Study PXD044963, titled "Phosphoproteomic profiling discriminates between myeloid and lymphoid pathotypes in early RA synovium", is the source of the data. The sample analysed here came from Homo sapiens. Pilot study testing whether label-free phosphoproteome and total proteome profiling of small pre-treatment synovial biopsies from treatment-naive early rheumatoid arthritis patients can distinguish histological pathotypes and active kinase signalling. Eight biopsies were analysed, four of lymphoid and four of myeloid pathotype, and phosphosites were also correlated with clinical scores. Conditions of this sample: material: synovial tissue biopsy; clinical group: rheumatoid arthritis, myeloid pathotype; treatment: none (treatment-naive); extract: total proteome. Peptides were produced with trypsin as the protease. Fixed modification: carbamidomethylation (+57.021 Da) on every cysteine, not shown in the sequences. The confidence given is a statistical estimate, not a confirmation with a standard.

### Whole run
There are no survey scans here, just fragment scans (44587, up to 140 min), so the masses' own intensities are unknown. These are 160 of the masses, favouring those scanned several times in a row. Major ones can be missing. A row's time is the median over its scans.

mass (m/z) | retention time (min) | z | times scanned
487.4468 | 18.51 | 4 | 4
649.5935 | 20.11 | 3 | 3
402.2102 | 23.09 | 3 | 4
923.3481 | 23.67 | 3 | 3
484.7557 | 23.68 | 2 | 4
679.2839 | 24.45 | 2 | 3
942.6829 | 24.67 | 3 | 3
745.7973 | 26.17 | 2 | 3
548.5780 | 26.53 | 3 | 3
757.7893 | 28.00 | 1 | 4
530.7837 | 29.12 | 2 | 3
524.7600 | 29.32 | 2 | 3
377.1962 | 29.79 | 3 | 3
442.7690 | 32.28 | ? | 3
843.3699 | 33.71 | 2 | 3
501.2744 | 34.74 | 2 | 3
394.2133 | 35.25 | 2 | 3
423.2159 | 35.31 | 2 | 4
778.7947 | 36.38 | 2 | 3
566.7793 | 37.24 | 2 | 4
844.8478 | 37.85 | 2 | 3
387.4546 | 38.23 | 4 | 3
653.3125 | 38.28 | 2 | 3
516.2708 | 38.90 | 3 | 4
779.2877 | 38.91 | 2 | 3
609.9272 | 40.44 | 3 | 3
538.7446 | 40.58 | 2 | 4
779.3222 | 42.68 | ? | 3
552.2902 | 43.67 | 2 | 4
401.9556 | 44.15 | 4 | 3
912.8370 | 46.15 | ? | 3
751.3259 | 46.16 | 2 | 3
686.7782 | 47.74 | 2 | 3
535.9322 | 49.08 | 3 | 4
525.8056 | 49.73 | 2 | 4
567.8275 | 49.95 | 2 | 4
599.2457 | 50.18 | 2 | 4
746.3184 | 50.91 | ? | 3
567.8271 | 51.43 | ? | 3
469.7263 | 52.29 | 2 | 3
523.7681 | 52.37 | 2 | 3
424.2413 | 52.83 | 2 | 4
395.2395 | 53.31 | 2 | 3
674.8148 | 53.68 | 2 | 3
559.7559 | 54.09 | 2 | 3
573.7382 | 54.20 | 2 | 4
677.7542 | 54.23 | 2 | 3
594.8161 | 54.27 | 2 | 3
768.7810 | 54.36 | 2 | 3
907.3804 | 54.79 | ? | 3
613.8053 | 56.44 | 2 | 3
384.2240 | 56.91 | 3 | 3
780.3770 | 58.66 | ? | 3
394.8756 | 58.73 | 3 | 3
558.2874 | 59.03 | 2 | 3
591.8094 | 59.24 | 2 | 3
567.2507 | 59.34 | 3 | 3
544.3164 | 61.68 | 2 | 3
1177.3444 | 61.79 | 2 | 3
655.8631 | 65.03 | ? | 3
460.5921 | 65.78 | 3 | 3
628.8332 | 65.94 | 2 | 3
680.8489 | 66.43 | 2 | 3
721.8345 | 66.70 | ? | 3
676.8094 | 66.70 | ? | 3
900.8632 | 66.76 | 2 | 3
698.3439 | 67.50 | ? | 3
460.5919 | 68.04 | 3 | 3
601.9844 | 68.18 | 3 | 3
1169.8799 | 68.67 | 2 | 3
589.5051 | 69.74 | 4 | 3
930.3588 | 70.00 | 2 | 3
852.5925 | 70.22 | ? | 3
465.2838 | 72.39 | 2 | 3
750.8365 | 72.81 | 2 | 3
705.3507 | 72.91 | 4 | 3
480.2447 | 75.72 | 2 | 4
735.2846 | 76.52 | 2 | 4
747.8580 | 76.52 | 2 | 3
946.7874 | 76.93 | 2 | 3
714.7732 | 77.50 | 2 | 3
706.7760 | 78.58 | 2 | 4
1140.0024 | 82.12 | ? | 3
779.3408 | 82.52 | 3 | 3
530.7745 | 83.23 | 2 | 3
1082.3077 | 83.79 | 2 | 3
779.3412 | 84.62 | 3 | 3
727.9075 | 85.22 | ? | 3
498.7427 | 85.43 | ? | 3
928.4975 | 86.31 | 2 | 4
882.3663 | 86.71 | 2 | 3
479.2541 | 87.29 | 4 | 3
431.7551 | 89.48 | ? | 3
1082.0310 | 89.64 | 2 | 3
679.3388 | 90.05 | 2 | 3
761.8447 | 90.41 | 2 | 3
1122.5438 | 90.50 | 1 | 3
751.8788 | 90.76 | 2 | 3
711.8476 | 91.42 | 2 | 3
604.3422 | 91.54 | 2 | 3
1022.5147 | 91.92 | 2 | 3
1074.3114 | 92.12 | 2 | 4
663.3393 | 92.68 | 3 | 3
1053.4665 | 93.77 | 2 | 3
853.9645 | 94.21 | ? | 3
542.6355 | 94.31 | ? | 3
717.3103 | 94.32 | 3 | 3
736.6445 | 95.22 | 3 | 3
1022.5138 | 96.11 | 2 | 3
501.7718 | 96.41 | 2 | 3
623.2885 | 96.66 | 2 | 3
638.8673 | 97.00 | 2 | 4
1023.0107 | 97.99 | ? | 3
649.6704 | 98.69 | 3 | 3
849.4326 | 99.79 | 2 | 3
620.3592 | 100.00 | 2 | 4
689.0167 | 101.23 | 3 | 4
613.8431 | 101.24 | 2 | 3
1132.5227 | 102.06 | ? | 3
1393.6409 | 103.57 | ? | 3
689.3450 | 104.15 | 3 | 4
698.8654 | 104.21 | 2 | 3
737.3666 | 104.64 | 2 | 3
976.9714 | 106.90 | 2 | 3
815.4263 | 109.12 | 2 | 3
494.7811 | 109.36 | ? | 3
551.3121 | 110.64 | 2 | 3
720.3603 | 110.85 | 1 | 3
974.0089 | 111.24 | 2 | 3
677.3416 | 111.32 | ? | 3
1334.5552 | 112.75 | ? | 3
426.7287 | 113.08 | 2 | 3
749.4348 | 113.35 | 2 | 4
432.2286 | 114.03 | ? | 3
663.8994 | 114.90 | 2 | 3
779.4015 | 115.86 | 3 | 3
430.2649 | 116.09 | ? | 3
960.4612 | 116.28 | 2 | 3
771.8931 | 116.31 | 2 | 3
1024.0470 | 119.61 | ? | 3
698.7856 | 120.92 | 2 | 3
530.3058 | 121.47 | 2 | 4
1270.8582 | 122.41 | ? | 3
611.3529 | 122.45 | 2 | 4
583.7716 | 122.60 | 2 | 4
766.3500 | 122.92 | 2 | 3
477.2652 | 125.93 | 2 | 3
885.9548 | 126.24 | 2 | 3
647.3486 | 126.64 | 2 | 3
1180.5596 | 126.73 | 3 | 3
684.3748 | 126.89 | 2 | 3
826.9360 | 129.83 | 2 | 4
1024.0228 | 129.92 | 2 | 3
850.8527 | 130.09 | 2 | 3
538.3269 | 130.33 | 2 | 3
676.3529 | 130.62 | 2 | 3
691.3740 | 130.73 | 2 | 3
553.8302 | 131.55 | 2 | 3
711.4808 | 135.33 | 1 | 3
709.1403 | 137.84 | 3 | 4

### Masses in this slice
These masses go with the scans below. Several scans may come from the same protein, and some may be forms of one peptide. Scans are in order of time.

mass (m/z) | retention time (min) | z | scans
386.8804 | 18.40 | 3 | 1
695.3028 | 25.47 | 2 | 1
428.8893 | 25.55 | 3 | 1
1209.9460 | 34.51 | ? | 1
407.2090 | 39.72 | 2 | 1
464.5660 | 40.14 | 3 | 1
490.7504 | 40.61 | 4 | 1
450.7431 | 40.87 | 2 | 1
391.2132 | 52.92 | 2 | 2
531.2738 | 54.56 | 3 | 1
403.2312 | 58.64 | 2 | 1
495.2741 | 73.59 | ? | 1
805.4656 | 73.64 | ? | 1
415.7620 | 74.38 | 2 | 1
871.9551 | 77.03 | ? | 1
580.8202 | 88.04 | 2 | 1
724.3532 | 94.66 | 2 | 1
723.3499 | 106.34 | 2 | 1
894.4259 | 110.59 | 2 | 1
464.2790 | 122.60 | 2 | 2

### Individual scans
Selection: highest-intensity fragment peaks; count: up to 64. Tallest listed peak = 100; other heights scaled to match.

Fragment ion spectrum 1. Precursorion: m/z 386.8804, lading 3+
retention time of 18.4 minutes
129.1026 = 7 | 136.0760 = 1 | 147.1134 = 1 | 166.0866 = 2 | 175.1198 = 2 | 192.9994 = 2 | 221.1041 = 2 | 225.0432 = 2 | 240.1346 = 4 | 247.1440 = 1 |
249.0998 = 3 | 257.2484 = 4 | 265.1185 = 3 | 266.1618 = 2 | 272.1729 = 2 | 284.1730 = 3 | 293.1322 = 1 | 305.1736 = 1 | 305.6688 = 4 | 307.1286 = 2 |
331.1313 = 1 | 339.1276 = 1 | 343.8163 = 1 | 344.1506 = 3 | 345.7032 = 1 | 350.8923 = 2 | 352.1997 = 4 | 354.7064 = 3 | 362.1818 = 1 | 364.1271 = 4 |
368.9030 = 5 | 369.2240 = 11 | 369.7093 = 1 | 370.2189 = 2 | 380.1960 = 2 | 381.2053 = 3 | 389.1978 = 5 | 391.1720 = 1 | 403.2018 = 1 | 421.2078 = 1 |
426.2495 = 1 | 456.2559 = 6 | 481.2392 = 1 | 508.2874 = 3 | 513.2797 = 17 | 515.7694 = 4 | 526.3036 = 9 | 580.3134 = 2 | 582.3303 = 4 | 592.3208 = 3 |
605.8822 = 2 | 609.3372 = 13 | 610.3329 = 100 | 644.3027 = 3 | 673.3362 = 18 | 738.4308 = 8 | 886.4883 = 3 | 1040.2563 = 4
Ions assigned:
y1 +R 175.1198
y2 +P 272.1729
y3 +P 369.2240
y4 +S 456.2559
y5 +G 513.2797
y6 +P 610.3329
y6^2 305.6688
y7 +K 738.4308
y7^2 369.7093
y9^2 +YE 515.7694
b3 +KYE 421.2078
y3-NH3 352.1997
y6-H2O 592.3208
b3-H2O 403.2018
parent-NH3^3 381.2053
Y immonium 136.0760
Sequences that fit:
1. KYEKPGSPPR [secure, 99%]

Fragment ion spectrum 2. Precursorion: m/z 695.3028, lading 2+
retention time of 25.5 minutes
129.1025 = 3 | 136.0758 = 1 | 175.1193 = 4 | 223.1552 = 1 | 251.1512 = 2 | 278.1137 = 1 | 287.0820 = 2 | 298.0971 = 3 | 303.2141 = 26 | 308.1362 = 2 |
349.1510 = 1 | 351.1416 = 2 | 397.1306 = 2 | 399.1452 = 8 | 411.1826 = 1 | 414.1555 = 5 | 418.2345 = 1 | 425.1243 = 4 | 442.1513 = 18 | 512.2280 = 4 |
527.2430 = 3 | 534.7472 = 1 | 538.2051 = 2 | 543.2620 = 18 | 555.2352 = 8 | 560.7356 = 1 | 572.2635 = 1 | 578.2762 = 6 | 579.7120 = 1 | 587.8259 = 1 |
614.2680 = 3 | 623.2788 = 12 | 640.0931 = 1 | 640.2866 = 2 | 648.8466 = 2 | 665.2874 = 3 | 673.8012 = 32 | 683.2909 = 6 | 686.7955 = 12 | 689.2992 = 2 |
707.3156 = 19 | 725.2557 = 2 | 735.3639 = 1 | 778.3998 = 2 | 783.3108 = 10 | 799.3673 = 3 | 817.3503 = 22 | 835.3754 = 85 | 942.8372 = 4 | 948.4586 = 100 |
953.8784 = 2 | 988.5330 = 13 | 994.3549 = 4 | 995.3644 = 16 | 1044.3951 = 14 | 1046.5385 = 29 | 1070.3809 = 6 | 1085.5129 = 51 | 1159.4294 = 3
Ions assigned:
y1 +R 175.1193
y2 +K 303.2141
y4 +CD 578.2762
y5 +E 707.3156
y6 +Q 835.3754
y7 +I 948.4586
y8 +H 1085.5129
y8^2 543.2620
y9^2 +C 623.2788
b3 +(+43.01)-TCH 442.1513
b4 +I 555.2352
b5 +Q 683.2909
y5-H2O 689.2992
y8-NH3^2 534.7472
y9-H2O^2 614.2680
b2-H2O 287.0820
b5-H2O 665.2874
a3 414.1555
a4 527.2430
parent-NH3^2 686.7955
int(HI-CO) 223.1552
int(HI) 251.1512
int(CH) 298.0971
int(CHI) 411.1826
Sequences that fit:
1. (+43.01)-TCHIQECDKR [probable, 90%]

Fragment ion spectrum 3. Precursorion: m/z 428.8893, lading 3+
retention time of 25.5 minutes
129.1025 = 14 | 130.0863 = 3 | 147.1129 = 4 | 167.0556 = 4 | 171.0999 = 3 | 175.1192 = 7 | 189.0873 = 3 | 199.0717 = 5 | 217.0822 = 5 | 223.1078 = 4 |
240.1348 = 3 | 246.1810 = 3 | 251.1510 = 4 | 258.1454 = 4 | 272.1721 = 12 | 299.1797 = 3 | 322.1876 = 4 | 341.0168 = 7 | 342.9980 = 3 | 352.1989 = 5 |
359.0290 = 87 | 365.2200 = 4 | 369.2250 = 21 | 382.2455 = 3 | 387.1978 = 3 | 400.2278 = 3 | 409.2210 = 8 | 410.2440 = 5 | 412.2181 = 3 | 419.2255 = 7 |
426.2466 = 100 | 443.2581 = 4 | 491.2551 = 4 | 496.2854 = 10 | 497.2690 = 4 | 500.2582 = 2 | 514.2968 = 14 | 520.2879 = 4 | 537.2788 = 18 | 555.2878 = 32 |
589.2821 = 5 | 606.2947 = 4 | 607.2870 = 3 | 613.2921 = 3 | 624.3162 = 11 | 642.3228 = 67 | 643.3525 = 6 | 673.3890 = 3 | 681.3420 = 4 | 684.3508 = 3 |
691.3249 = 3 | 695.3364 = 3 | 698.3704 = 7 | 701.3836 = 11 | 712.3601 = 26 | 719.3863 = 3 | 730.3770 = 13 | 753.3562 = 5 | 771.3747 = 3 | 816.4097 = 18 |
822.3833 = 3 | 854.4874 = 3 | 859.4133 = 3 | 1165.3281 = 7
Ions assigned:
y1 +R 175.1192
y2 +P 272.1721
y3 +P 369.2250
y4 +G 426.2466
y5 +Q(+0.98) 555.2878
y6 +S 642.3228
y7 +E 771.3747
b5 514.2968
b6 +E 643.3525
b7 +S 730.3770
b8 +Q(+0.98) 859.4133
y3-NH3 352.1989
y4-NH3 409.2210
y6-H2O 624.3162
y7-H2O 753.3562
b4-NH3 410.2440
b5-H2O 496.2854
b5-NH3 497.2690
b7-H2O 712.3601
int(SE-CO) 189.0873
int(SE-H2O) 199.0717
int(SE) 217.0822
Sequences that fit:
1. KLGQSESQ(+0.98)GPPR [secure, 99%]

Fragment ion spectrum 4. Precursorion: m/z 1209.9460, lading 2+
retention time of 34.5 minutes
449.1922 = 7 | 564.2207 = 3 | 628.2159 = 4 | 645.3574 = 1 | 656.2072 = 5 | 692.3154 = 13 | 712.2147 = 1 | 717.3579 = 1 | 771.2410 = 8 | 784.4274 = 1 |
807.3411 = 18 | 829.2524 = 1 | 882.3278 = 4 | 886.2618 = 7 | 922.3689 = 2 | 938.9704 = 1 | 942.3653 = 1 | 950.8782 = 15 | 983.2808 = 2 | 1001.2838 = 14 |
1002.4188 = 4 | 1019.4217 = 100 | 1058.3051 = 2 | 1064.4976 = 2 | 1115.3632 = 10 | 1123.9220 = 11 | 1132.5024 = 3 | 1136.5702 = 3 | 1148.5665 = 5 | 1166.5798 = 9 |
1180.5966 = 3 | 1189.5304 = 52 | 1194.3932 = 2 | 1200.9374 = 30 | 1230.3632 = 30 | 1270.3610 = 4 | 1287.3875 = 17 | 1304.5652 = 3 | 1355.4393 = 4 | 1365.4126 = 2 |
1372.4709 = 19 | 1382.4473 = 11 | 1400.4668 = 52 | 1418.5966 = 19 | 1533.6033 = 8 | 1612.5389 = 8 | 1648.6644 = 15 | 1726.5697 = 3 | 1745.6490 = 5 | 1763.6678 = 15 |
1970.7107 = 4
Ions assigned:
y3 +NCR 449.1922
y4 +D 564.2207
y5 +K 692.3154
y6 +D 807.3411
y7 +D 922.3689
y8 +P 1019.4217
y9 +I 1132.5024
y10 +G 1189.5304
y11 +D 1304.5652
y12 +N 1418.5966
y13 +D 1533.6033
y14 +D 1648.6644
y15 +D 1763.6678
y15^2 882.3278
y16^2 +H 950.8782
y19^2 +ACD 1123.9220
b6 656.2072
b7 +D 771.2410
b8 +D 886.2618
b9 +D 1001.2838
b11 +ND 1230.3632
b12 +G 1287.3875
b13 +I 1400.4668
b15 +PD 1612.5389
b18 +DKD 1970.7107
y15-H2O 1745.6490
y16-NH3^2 942.3653
b9-H2O 983.2808
b12-NH3 1270.3610
b13-H2O 1382.4473
a6 628.2159
a13 1372.4709
parent-H2O^2 1200.9374
Sequences that fit:
1. GDACDHDDDNDGIPDDKDNCR [secure, 99%]

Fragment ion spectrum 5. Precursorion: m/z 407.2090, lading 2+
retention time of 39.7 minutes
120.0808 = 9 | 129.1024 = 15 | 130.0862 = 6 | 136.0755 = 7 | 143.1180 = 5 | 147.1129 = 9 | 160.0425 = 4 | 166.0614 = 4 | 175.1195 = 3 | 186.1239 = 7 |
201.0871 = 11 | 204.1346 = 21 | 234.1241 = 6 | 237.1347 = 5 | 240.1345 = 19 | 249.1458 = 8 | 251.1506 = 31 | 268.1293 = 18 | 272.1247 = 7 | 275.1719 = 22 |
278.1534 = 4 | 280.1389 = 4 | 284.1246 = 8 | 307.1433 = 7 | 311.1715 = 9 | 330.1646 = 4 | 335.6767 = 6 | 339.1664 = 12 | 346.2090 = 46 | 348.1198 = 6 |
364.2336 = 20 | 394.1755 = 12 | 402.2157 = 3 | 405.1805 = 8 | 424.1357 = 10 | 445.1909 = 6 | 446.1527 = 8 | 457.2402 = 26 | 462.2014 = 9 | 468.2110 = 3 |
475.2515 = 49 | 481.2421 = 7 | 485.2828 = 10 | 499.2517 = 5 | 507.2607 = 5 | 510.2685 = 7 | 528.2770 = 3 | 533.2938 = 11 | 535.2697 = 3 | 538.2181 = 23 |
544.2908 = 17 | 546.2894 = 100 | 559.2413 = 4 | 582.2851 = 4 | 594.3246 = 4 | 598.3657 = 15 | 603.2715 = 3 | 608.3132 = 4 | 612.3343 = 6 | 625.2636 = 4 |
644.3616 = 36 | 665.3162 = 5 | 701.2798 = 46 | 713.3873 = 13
Ions assigned:
y1 +K 147.1129
y2 +G 204.1346
y3 +A 275.1719
y4 +A 346.2090
y5 +E 475.2515
y6 +A 546.2894
b3 +(-17.03)-QGV 268.1293
b4 +A 339.1664
b5 +E 468.2110
y1-H2O 129.1024
y1-NH3 130.0862
y2-H2O 186.1239
y5-H2O 457.2402
y6-H2O 528.2770
a3 240.1345
a4 311.1715
int(AE) 201.0871
int(AEA) 272.1247
Sequences that fit:
1. (-17.03)-QGVAEAAGK [secure, 99%]

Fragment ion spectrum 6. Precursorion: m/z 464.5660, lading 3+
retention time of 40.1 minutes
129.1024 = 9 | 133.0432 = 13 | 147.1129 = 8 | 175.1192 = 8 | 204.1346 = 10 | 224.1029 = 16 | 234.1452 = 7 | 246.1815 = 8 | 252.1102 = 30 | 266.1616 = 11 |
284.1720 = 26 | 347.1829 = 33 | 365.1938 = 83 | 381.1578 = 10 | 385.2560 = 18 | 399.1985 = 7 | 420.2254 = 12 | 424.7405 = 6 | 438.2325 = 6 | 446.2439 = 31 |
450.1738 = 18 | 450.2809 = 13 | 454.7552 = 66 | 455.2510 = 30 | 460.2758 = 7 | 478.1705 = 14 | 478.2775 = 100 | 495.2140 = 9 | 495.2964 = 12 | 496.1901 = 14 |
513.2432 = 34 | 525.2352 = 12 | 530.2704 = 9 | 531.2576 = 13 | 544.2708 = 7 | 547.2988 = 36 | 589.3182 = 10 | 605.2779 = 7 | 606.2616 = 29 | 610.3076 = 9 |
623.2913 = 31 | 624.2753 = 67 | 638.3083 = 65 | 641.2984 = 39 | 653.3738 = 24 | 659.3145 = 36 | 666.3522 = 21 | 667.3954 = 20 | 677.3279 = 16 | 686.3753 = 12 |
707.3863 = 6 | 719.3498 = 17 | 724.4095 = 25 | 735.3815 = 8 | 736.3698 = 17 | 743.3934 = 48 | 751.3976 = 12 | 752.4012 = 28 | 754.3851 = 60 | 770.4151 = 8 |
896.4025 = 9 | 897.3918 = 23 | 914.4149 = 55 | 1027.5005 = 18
Ions assigned:
y1 +K 147.1129
y2 +H 284.1720
y3 +D 399.1985
y4 +N 513.2432
y5 +Q 641.2984
y6 +L 754.3851
y7 +C 914.4149
y8 +I 1027.5005
b2 +HN 252.1102
b3 +I 365.1938
b4 +I 478.2775
b5 +C 638.3083
b6 +L 751.3976
b10^2 623.2913
y1-H2O 129.1024
y2-H2O 266.1616
y5-NH3 624.2753
y6-H2O 736.3698
y7-H2O 896.4025
y7-NH3 897.3918
b3-H2O 347.1829
a4 450.2809
C(cam) immonium 133.0432
Sequences that fit:
1. HNIICLQNDHK [secure, 99%]

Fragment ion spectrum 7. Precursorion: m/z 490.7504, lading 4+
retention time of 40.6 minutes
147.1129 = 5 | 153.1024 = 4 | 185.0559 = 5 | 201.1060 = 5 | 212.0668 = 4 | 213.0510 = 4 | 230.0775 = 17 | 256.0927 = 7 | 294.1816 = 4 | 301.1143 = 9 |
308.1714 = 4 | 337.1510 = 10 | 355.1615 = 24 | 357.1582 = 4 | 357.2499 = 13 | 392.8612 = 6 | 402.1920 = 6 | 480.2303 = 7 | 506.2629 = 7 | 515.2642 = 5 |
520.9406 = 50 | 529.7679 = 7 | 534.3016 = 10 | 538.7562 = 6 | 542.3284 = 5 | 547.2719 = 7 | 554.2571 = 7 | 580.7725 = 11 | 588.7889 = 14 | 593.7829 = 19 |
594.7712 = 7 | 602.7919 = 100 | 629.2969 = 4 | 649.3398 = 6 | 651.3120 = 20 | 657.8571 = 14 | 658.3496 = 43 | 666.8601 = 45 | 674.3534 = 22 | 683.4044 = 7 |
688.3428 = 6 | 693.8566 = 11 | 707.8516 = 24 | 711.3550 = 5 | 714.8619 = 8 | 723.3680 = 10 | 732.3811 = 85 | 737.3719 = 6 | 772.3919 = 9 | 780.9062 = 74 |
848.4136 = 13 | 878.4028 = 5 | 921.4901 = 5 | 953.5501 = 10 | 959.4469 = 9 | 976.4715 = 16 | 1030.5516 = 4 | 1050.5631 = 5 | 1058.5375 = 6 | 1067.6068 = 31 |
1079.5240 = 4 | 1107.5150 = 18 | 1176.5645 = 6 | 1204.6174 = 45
Ions assigned:
y1 +K 147.1129
y3 +PL 357.2499
y6 +PTQ 683.4044
y8 +NR 953.5501
y9^2 +N 534.3016
y11^2 +QH 666.8601
y12^2 +M 732.3811
y13^2 +P 780.9062
y13^3 520.9406
b2 +DN 230.0775
b3 +A 301.1143
y9-NH3 1050.5631
y11-H2O^2 657.8571
y11-NH3^2 658.3496
y13-NH3^2 772.3919
b2-H2O 212.0668
b2-NH3 213.0510
int(PMQ) 357.1582
Sequences that fit:
1. DNAVPMQHNNRPTQPLK [secure, 99%]

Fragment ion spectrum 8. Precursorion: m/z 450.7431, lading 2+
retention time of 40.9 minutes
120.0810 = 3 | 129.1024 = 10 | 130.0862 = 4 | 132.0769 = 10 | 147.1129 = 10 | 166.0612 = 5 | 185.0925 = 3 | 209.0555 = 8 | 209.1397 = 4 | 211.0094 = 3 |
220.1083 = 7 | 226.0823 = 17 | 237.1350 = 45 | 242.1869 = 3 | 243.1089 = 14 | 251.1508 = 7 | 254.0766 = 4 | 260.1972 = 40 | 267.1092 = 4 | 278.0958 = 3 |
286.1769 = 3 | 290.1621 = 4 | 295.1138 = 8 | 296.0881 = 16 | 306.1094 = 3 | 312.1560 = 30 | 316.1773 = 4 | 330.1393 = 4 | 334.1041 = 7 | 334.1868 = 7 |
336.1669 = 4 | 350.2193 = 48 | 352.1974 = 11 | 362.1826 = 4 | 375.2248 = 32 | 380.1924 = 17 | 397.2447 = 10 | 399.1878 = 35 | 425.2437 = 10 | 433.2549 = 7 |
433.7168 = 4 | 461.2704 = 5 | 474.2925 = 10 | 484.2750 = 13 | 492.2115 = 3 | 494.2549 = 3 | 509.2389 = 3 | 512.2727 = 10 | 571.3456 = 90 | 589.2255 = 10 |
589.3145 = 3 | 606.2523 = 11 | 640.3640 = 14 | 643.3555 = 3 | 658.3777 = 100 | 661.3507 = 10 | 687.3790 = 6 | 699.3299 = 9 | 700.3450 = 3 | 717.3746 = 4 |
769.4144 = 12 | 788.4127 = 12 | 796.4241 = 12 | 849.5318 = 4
Ions assigned:
y1 +K 147.1129
y2 +I 260.1972
y3 +D 375.2248
y4 +V 474.2925
y5 +P 571.3456
y5^2 286.1769
y6 +S 658.3777
b2 +NQ 243.1089
b3 +S 330.1393
y1-H2O 129.1024
y1-NH3 130.0862
y2-H2O 242.1869
y6-H2O 640.3640
y7-NH3 769.4144
b2-NH3 226.0823
b5-NH3 509.2389
int(SP) 185.0925
int(PVD) 312.1560
int(SPVD) 399.1878
Sequences that fit:
1. NQSPVDIK [secure, 99%]

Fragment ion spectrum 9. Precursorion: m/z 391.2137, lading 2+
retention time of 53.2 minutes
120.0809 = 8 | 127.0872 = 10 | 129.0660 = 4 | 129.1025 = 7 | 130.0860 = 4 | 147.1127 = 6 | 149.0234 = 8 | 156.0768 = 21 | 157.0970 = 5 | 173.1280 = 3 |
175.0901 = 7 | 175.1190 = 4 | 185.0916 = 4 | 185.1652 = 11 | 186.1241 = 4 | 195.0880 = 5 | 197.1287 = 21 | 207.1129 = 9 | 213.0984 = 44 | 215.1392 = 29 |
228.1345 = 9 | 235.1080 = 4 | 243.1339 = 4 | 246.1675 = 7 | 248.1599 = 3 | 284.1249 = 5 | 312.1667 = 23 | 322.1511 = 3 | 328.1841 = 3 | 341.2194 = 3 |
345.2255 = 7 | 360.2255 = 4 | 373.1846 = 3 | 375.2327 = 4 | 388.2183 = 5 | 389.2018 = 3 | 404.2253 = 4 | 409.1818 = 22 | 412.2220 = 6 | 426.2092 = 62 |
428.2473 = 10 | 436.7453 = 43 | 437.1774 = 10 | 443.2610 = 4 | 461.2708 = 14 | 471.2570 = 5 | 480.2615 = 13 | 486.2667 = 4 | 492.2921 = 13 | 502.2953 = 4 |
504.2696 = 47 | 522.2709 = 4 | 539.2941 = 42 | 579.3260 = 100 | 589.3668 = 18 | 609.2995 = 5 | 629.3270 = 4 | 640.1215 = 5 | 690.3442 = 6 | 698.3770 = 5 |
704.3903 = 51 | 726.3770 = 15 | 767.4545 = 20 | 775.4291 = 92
Ions assigned:
y1 +H 156.0768
y2 +G 213.0984
y3 +V 312.1667
y4 +N 426.2092
y5 +I 539.2941
b2 +EI 243.1339
y2-H2O 195.0880
y4-NH3 409.1818
y5-NH3 522.2709
a2 215.1392
int(IIN) 341.2194
Sequences that fit:
1. EIINVGH [secure, 98%]

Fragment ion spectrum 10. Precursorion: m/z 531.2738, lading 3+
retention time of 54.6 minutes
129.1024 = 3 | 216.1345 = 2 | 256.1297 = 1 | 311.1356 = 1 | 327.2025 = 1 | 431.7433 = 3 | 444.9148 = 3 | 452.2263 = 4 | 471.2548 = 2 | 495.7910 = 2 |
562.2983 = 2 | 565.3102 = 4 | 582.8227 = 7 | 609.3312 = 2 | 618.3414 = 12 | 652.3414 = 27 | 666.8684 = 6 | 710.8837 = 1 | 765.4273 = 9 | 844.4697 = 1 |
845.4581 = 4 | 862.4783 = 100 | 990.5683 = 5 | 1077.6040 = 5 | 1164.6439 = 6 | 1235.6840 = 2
Ions assigned:
y3 +NYR 452.2263
y4 +I 565.3102
y5 +S 652.3414
y6 +I 765.4273
y7 +P 862.4783
y7^2 431.7433
y8 +K 990.5683
y8^2 495.7910
y9 +S 1077.6040
y10 +S 1164.6439
y10^2 582.8227
y11 +A 1235.6840
y11^2 618.3414
y12^2 +P 666.8684
y12^3 444.9148
y7-H2O 844.4697
y7-NH3 845.4581
y11-H2O^2 609.3312
int(SK) 216.1345
int(SPA) 256.1297
int(PASSK) 471.2548
Sequences that fit:
1. GDSPASSKPISINYR [secure, 99%]

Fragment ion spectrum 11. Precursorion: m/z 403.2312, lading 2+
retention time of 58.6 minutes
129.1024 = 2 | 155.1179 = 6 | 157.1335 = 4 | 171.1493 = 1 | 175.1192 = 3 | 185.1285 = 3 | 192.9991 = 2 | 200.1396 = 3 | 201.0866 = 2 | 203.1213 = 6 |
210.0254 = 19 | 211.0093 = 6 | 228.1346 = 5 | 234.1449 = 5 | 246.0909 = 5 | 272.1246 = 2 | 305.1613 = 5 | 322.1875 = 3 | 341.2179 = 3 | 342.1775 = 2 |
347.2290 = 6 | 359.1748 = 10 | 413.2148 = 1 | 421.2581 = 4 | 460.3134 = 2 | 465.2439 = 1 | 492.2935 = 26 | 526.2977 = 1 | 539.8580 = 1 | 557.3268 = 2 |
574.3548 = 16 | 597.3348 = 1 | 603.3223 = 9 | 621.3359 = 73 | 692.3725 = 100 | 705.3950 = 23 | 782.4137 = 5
Ions assigned:
y1 +R 175.1192
y2 +F 322.1875
y3 +V 421.2581
y4 +A 492.2935
y5 +E 621.3359
y6 +A 692.3725
b2 +IA 185.1285
y2-NH3 305.1613
y5-H2O 603.3223
a2 157.1335
int(AE) 201.0866
int(AEA) 272.1246
Sequences that fit:
1. IAEAVFR [secure, 99%]

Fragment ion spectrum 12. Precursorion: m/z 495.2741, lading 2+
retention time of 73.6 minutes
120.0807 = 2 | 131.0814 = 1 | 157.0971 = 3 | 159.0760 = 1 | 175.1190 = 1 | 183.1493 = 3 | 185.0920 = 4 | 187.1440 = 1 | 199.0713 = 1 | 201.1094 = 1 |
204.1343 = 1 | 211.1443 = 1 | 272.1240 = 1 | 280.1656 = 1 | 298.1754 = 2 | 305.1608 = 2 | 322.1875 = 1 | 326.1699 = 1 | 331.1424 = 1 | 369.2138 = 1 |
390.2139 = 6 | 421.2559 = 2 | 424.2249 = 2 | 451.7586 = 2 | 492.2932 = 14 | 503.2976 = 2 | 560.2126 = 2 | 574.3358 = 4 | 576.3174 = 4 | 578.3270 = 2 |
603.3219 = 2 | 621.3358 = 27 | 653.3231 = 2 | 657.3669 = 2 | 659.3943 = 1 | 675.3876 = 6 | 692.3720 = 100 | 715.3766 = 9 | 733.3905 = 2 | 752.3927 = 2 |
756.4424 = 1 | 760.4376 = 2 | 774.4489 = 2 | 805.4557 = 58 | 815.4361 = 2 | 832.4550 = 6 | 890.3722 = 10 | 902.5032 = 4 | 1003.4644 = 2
Against scan 11, the neutral mass is about 184.09 Da heavier. The peaks in common include scan 11's y1, y2, y3, y4, y5 and y6. Moved by the same mass: scan 11's b2 to 369.2138 (b4 here).
Ions assigned:
y1 +R 175.1190
y2 +F 322.1875
y3 +V 421.2559
y4 +A 492.2932
y5 +E 621.3358
y6 +A 692.3720
y7 +I 805.4557
y8 +P 902.5032
y8^2 451.7586
b2 +SP 185.0920
b3 +I 298.1754
b4 +A 369.2138
b8 815.4361
y2-NH3 305.1608
y5-H2O 603.3219
b3-H2O 280.1656
a2 157.0971
int(PI-CO) 183.1493
int(PI) 211.1443
int(AEA) 272.1240
F immonium 120.0807
Sequences that fit:
1. SPIAEAVFR [secure, 99%]

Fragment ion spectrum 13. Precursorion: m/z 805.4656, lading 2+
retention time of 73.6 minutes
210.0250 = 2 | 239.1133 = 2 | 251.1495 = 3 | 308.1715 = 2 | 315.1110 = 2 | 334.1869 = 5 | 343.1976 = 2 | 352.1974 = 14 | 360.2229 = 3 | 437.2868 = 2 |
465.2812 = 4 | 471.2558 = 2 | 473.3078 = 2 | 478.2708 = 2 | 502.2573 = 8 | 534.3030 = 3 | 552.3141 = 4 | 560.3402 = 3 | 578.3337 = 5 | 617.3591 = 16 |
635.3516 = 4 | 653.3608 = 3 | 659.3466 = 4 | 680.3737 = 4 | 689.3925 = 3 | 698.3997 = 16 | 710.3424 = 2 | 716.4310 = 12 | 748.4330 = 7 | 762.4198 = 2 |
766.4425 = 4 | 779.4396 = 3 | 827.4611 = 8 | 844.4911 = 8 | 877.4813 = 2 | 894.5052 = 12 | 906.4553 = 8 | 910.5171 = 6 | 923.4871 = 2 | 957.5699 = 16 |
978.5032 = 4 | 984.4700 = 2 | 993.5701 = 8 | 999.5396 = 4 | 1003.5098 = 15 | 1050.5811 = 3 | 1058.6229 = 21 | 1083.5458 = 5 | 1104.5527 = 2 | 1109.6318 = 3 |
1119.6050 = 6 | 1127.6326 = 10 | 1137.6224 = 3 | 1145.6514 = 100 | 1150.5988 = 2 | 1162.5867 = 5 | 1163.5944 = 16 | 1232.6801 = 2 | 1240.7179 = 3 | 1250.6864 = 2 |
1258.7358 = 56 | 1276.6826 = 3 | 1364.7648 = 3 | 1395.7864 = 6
Ions assigned:
y3 +NVK 360.2229
y4 +L 473.3078
y5 +S 560.3402
y6 +G 617.3591
y7 +V 716.4310
y8 +Q 844.4911
y9 +L 957.5699
y10 +T 1058.6229
y11 +S 1145.6514
y12 +L 1258.7358
y13 +H 1395.7864
y13^2 698.3997
b3 +ITH 352.1974
b4 +L 465.2812
b5 +S 552.3141
b6 +T 653.3608
b7 +L 766.4425
b8 +Q 894.5052
b9 +V 993.5701
b10 +G 1050.5811
b11 +S 1137.6224
b13 +LN 1364.7648
y3-NH3 343.1976
y8-NH3 827.4611
y11-H2O 1127.6326
y12-H2O 1240.7179
y13-H2O^2 689.3925
b3-H2O 334.1869
b5-H2O 534.3030
b6-H2O 635.3516
b7-H2O 748.4330
b8-NH3 877.4813
b11-H2O 1119.6050
a4 437.2868
a11 1109.6318
int(TH) 239.1133
int(HL) 251.1495
Sequences that fit:
1. ITHLSTLQVGSLNVK [secure, 99%]

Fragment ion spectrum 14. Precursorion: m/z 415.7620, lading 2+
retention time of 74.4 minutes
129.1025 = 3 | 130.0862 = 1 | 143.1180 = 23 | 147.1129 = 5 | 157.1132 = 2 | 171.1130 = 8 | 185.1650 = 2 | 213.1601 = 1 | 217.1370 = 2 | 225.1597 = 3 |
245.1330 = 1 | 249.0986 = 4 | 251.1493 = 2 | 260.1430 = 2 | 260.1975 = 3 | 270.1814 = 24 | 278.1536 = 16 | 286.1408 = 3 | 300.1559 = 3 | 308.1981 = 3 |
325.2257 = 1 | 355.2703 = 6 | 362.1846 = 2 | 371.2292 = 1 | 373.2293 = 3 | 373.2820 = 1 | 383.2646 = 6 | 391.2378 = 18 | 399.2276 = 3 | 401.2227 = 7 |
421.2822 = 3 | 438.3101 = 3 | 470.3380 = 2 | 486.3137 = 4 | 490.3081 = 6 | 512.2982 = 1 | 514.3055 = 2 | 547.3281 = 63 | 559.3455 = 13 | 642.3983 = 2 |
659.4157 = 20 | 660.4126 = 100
Ions assigned:
y1 +K 147.1129
y2 +M 278.1536
y3 +L 391.2378
y4 +V 490.3081
y5 +G 547.3281
y6 +I 660.4126
b2 +AV 171.1130
y1-H2O 129.1025
y1-NH3 130.0862
y2-H2O 260.1430
y3-H2O 373.2293
a2 143.1180
int(VI-CO) 185.1650
int(VI) 213.1601
int(LM-CO) 217.1370
int(LM) 245.1330
int(VIG) 270.1814
int(IGVL) 383.2646
int(GVLM) 401.2227
Sequences that fit:
1. AVIGVLMK [secure, 99%]

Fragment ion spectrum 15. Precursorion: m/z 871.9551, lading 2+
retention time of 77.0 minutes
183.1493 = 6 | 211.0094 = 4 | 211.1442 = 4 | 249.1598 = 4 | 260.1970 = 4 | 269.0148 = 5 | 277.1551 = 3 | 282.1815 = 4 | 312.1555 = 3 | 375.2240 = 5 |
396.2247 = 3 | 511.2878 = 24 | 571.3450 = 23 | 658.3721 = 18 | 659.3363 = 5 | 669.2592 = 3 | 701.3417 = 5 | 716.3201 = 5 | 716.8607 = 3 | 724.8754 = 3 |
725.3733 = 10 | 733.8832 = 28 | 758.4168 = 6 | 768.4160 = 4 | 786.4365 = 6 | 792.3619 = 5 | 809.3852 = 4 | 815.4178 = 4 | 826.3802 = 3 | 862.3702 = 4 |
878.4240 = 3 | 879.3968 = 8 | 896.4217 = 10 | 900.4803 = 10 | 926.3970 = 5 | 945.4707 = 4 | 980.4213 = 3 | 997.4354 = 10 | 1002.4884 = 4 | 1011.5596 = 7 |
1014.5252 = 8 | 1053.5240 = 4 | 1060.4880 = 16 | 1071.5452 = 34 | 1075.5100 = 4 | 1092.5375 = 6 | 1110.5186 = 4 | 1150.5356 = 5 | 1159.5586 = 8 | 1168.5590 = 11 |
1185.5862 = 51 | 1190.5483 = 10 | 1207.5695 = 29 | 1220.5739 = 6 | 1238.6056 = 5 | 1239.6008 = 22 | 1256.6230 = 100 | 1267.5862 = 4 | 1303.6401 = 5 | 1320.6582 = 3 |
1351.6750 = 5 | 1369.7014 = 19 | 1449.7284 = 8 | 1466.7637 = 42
Relative to scan 8, the neutral mass is about 842.42 Da heavier. Recurring here: that scan's y2, y3, y5 and y6.
Ions assigned:
y2 +IK 260.1970
y3 +D 375.2240
y5 +PV 571.3450
y6 +S 658.3721
y7 +Q 786.4365
y8 +N 900.4803
y9 +N 1014.5252
y10 +G 1071.5452
y11 +N 1185.5862
y12 +A 1256.6230
y13 +I 1369.7014
y14 +P 1466.7637
y14^2 733.8832
y15^2 +Y 815.4178
b2 +LY 277.1551
y10-H2O 1053.5240
y11-NH3 1168.5590
y12-H2O 1238.6056
y12-NH3 1239.6008
y14-NH3 1449.7284
y14-H2O^2 724.8754
y14-NH3^2 725.3733
b13-NH3 1351.6750
a2 249.1598
int(PI-CO) 183.1493
int(PI) 211.1442
int(PIA) 282.1815
int(PVD) 312.1555
int(PIAN) 396.2247
Sequences that fit:
1. LYPIANGNNQSPVDIK [secure, 99%]

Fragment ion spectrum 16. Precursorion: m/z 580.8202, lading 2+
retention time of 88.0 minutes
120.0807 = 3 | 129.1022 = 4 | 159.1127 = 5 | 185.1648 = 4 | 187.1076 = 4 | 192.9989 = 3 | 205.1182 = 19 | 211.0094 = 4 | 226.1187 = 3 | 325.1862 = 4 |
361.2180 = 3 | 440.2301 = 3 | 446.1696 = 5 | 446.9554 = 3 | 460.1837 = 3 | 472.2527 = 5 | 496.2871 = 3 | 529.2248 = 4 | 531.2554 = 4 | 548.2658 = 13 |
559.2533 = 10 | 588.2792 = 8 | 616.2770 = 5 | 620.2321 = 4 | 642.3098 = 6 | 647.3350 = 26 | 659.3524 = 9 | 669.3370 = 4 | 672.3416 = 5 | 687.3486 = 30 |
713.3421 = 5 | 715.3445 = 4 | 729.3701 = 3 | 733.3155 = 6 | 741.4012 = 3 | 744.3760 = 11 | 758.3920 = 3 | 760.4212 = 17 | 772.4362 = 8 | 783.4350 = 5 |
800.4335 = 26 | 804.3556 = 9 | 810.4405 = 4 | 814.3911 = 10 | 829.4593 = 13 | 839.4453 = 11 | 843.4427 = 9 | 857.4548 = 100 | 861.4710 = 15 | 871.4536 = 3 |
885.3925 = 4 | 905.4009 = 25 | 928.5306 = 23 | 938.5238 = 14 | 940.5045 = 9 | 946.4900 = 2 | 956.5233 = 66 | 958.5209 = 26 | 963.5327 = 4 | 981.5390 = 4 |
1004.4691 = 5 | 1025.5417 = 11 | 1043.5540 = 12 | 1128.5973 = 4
Ions assigned:
y2 +SV 205.1182
b5 588.2792
b6 +V 687.3486
b7 +L 800.4335
b8 +G 857.4548
b9 +V 956.5233
b10 +S 1043.5540
y2-H2O 187.1076
b6-H2O 669.3370
b8-H2O 839.4453
b10-H2O 1025.5417
a6 659.3524
a7 772.4362
a8 829.4593
a9 928.5306
int(GCEV) 446.1696
int(LGCE) 460.1837
Sequences that fit:
1. KLGCEVLGVSV [secure, 99%]

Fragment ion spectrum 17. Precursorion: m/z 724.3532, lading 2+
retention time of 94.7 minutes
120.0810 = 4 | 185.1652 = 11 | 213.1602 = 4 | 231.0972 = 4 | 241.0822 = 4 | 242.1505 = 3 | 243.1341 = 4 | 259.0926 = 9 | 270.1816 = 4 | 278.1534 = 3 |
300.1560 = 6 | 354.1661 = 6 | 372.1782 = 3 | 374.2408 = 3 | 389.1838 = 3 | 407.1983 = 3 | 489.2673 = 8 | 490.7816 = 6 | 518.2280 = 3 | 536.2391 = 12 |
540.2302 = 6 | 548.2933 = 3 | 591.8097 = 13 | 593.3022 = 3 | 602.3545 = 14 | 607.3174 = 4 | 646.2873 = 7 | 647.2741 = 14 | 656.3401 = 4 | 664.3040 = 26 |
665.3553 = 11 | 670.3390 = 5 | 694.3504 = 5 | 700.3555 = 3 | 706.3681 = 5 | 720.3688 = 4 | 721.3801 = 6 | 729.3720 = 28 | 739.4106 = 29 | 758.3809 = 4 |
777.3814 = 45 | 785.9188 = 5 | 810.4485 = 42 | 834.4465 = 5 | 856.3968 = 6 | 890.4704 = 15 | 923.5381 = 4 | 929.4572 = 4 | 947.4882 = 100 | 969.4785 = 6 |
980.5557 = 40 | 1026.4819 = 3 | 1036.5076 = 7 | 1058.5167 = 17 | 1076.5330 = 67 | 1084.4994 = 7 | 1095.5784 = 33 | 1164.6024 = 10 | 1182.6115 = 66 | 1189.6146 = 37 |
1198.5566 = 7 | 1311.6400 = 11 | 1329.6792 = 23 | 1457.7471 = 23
Ions assigned:
y2 +MK 278.1534
y3 +Q(+0.98) 407.1983
y4 +E 536.2391
y5 +Q 664.3040
y6 +I 777.3814
y7 +L 890.4704
y8 +G 947.4882
y9 +E 1076.5330
y10 +L 1189.6146
b2 +EE 259.0926
b3 +L 372.1782
y3-H2O 389.1838
y4-H2O 518.2280
y5-H2O 646.2873
y5-NH3 647.2741
y9-H2O 1058.5167
b2-H2O 241.0822
b3-H2O 354.1661
b5-H2O 540.2302
a2 231.0972
int(IQ) 242.1505
int(EL) 243.1341
int(LEG) 300.1560
Sequences that fit:
1. EELEGLIQEQ(+0.98)MK [secure, 98%]

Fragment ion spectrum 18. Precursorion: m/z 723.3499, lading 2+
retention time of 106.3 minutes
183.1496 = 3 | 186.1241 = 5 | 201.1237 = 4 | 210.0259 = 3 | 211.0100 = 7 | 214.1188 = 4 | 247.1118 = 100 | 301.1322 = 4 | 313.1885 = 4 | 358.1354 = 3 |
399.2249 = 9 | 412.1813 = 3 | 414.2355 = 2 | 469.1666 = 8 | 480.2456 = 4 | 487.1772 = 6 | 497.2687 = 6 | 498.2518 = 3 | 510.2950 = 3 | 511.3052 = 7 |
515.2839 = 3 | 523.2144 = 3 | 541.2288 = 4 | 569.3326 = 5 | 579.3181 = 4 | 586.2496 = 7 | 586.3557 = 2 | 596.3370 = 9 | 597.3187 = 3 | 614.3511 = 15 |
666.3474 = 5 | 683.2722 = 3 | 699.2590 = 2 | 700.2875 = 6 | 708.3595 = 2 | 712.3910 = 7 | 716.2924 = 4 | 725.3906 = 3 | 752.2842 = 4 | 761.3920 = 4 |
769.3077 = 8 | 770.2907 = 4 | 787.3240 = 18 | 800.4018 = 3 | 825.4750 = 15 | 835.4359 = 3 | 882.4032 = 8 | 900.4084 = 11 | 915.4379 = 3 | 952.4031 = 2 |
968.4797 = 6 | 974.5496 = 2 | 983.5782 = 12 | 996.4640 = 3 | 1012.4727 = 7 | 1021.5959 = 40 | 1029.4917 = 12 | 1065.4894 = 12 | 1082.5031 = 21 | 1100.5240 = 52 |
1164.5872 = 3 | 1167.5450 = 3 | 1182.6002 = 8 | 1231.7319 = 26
Ions assigned:
y2 +PM 247.1118
b2 +SL 201.1237
b5 +LSN 515.2839
b6 +V 614.3511
b9 +EGD 915.4379
b10 +N 1029.4917
b11 +A 1100.5240
b5-H2O 497.2687
b5-NH3 498.2518
b6-H2O 596.3370
b7-H2O 725.3906
a6 586.3557
int(NV-CO) 186.1241
int(NV) 214.1188
int(GDNA) 358.1354
int(LSNV) 414.2355
Sequences that fit:
1. SLLSNVEGDNAVPM [secure, 99%]

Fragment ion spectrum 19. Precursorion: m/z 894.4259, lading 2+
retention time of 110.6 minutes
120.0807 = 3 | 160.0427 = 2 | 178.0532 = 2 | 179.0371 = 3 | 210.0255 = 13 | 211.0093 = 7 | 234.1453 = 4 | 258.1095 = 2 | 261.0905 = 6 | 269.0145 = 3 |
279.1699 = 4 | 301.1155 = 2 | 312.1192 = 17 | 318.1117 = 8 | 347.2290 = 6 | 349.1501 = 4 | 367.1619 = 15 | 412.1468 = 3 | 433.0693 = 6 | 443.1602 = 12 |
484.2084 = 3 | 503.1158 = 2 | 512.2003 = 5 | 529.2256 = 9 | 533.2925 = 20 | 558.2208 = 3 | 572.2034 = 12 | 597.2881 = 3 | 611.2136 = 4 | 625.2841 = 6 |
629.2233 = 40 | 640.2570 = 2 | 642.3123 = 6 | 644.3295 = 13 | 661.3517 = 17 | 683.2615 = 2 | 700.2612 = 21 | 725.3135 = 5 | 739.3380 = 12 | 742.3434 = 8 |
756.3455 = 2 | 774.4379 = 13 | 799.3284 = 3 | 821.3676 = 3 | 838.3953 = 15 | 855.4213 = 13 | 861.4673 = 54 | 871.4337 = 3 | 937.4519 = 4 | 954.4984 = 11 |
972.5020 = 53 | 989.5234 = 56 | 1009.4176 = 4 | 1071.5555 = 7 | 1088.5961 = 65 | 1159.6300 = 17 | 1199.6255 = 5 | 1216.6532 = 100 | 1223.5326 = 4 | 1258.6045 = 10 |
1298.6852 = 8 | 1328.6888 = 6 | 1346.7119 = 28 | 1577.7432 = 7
Ions assigned:
y2 +SK 234.1453
y3 +L 347.2290
y5 +GE 533.2925
y6 +Q 661.3517
y7 +I 774.4379
y8 +S 861.4673
y9 +Q 989.5234
y10 +V 1088.5961
y11 +A 1159.6300
y12 +G 1216.6532
b3 +(-17.03)-QAE 312.1192
b4 +M 443.1602
b5 +E 572.2034
b6 +G 629.2233
b7 +A 700.2612
b8 +V 799.3284
y6-NH3 644.3295
y9-NH3 972.5020
y12-NH3 1199.6255
b6-H2O 611.2136
int(EGA) 258.1095
int(EM) 261.0905
int(MEG) 318.1117
Sequences that fit:
1. (-17.03)-QAEMEGAVQSIQGELSK [secure, 99%]

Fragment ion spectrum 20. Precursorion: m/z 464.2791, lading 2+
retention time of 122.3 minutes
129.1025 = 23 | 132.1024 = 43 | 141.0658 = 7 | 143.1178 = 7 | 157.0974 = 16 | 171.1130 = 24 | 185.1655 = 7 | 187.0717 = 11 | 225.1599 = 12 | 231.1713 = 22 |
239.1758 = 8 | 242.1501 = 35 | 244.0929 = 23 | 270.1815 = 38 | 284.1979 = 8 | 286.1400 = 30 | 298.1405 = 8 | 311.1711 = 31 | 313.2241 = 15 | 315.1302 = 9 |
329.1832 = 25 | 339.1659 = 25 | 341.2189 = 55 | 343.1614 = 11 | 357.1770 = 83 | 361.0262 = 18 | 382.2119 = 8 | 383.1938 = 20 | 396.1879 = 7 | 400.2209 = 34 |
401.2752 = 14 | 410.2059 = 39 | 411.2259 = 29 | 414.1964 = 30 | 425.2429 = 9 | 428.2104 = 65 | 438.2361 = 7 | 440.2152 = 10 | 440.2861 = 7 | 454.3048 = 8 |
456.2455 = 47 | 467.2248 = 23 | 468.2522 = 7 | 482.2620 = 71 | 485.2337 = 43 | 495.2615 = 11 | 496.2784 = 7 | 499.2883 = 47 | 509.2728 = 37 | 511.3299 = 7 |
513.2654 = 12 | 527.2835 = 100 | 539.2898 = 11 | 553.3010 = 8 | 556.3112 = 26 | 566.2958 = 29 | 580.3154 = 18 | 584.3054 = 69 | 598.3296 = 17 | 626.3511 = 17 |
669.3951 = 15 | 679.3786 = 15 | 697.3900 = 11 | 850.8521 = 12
Ions assigned:
y1 +L 132.1024
y2 +V 231.1713
y4 +IG 401.2752
b2 +AD 187.0717
b3 +G 244.0929
b4 +L 357.1770
b5 +A 428.2104
b6 +V 527.2835
b8 +IG 697.3900
y3-H2O 270.1815
b4-H2O 339.1659
b5-H2O 410.2059
b6-H2O 509.2728
b8-H2O 679.3786
a4 329.1832
a5 400.2209
a6 499.2883
a8 669.3951
int(GLA) 242.1501
int(LAV) 284.1979
int(DGL) 286.1400
int(GLAV) 341.2189
Sequences that fit:
1. ADGLAVIGVL [secure, 99%]

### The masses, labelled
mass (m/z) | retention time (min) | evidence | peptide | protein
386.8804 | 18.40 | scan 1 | KYEKPGSPPR | FN1
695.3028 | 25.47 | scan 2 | (+43.01)-TCHIQECDKR | THBS1
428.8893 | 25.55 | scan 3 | KLGQSESQ(+0.98)GPPR | PSMD9
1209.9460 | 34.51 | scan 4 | GDACDHDDDNDGIPDDKDNCR | THBS1
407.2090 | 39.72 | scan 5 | (-17.03)-QGVAEAAGK | SNCA
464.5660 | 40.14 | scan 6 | HNIICLQNDHK | PSMD9
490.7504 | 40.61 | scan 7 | DNAVPMQHNNRPTQPLK | CA1
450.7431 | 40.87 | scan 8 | NQSPVDIK | CA1
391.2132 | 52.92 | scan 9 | EIINVGH | CA1
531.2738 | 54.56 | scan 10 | GDSPASSKPISINYR | FN1
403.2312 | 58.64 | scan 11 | IAEAVFR | ACP1
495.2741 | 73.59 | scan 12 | SPIAEAVFR | ACP1
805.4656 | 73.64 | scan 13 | ITHLSTLQVGSLNVK | HAGH
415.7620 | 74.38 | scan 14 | AVIGVLMK | CA1
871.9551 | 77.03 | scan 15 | LYPIANGNNQSPVDIK | CA1
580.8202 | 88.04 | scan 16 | KLGCEVLGVSV | PRDX2
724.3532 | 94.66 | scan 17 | EELEGLIQEQ(+0.98)MK | ADD2
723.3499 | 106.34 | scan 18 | SLLSNVEGDNAVPM | CA1
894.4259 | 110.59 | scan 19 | (-17.03)-QAEMEGAVQSIQGELSK | CAVIN1
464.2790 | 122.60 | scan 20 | ADGLAVIGVL | CA1

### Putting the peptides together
- Scans 1 and 10: 2 peptides of Fibronectin (FN1, P02751). These scans cover residues 1616-1630 and 2027-2036 of its 2477 residues.
- Scans 2 and 4: 2 peptides of Thrombospondin-1 (THBS1, P07996). These scans cover residues 422-431 and 891-911 of its 1170 residues.
- Scans 3 and 6: 2 peptides of 26S proteasome non-ATPase regulatory subunit 9 (PSMD9, O00233). These scans cover residues 77-87 and 123-134 of its 223 residues.
- Scans 7, 8, 9, 14, 15, 18 and 20: 7 peptides of Carbonic anhydrase 1 (CA1, P00915). These scans cover residues 20-35, 59-65, 139-150 and 229-253 of its 261 residues.
- Scans 11 and 12: 2 peptides of Low molecular weight phosphotyrosine protein phosphatase (ACP1, P24666). These scans cover residues 20-28 of its 158 residues.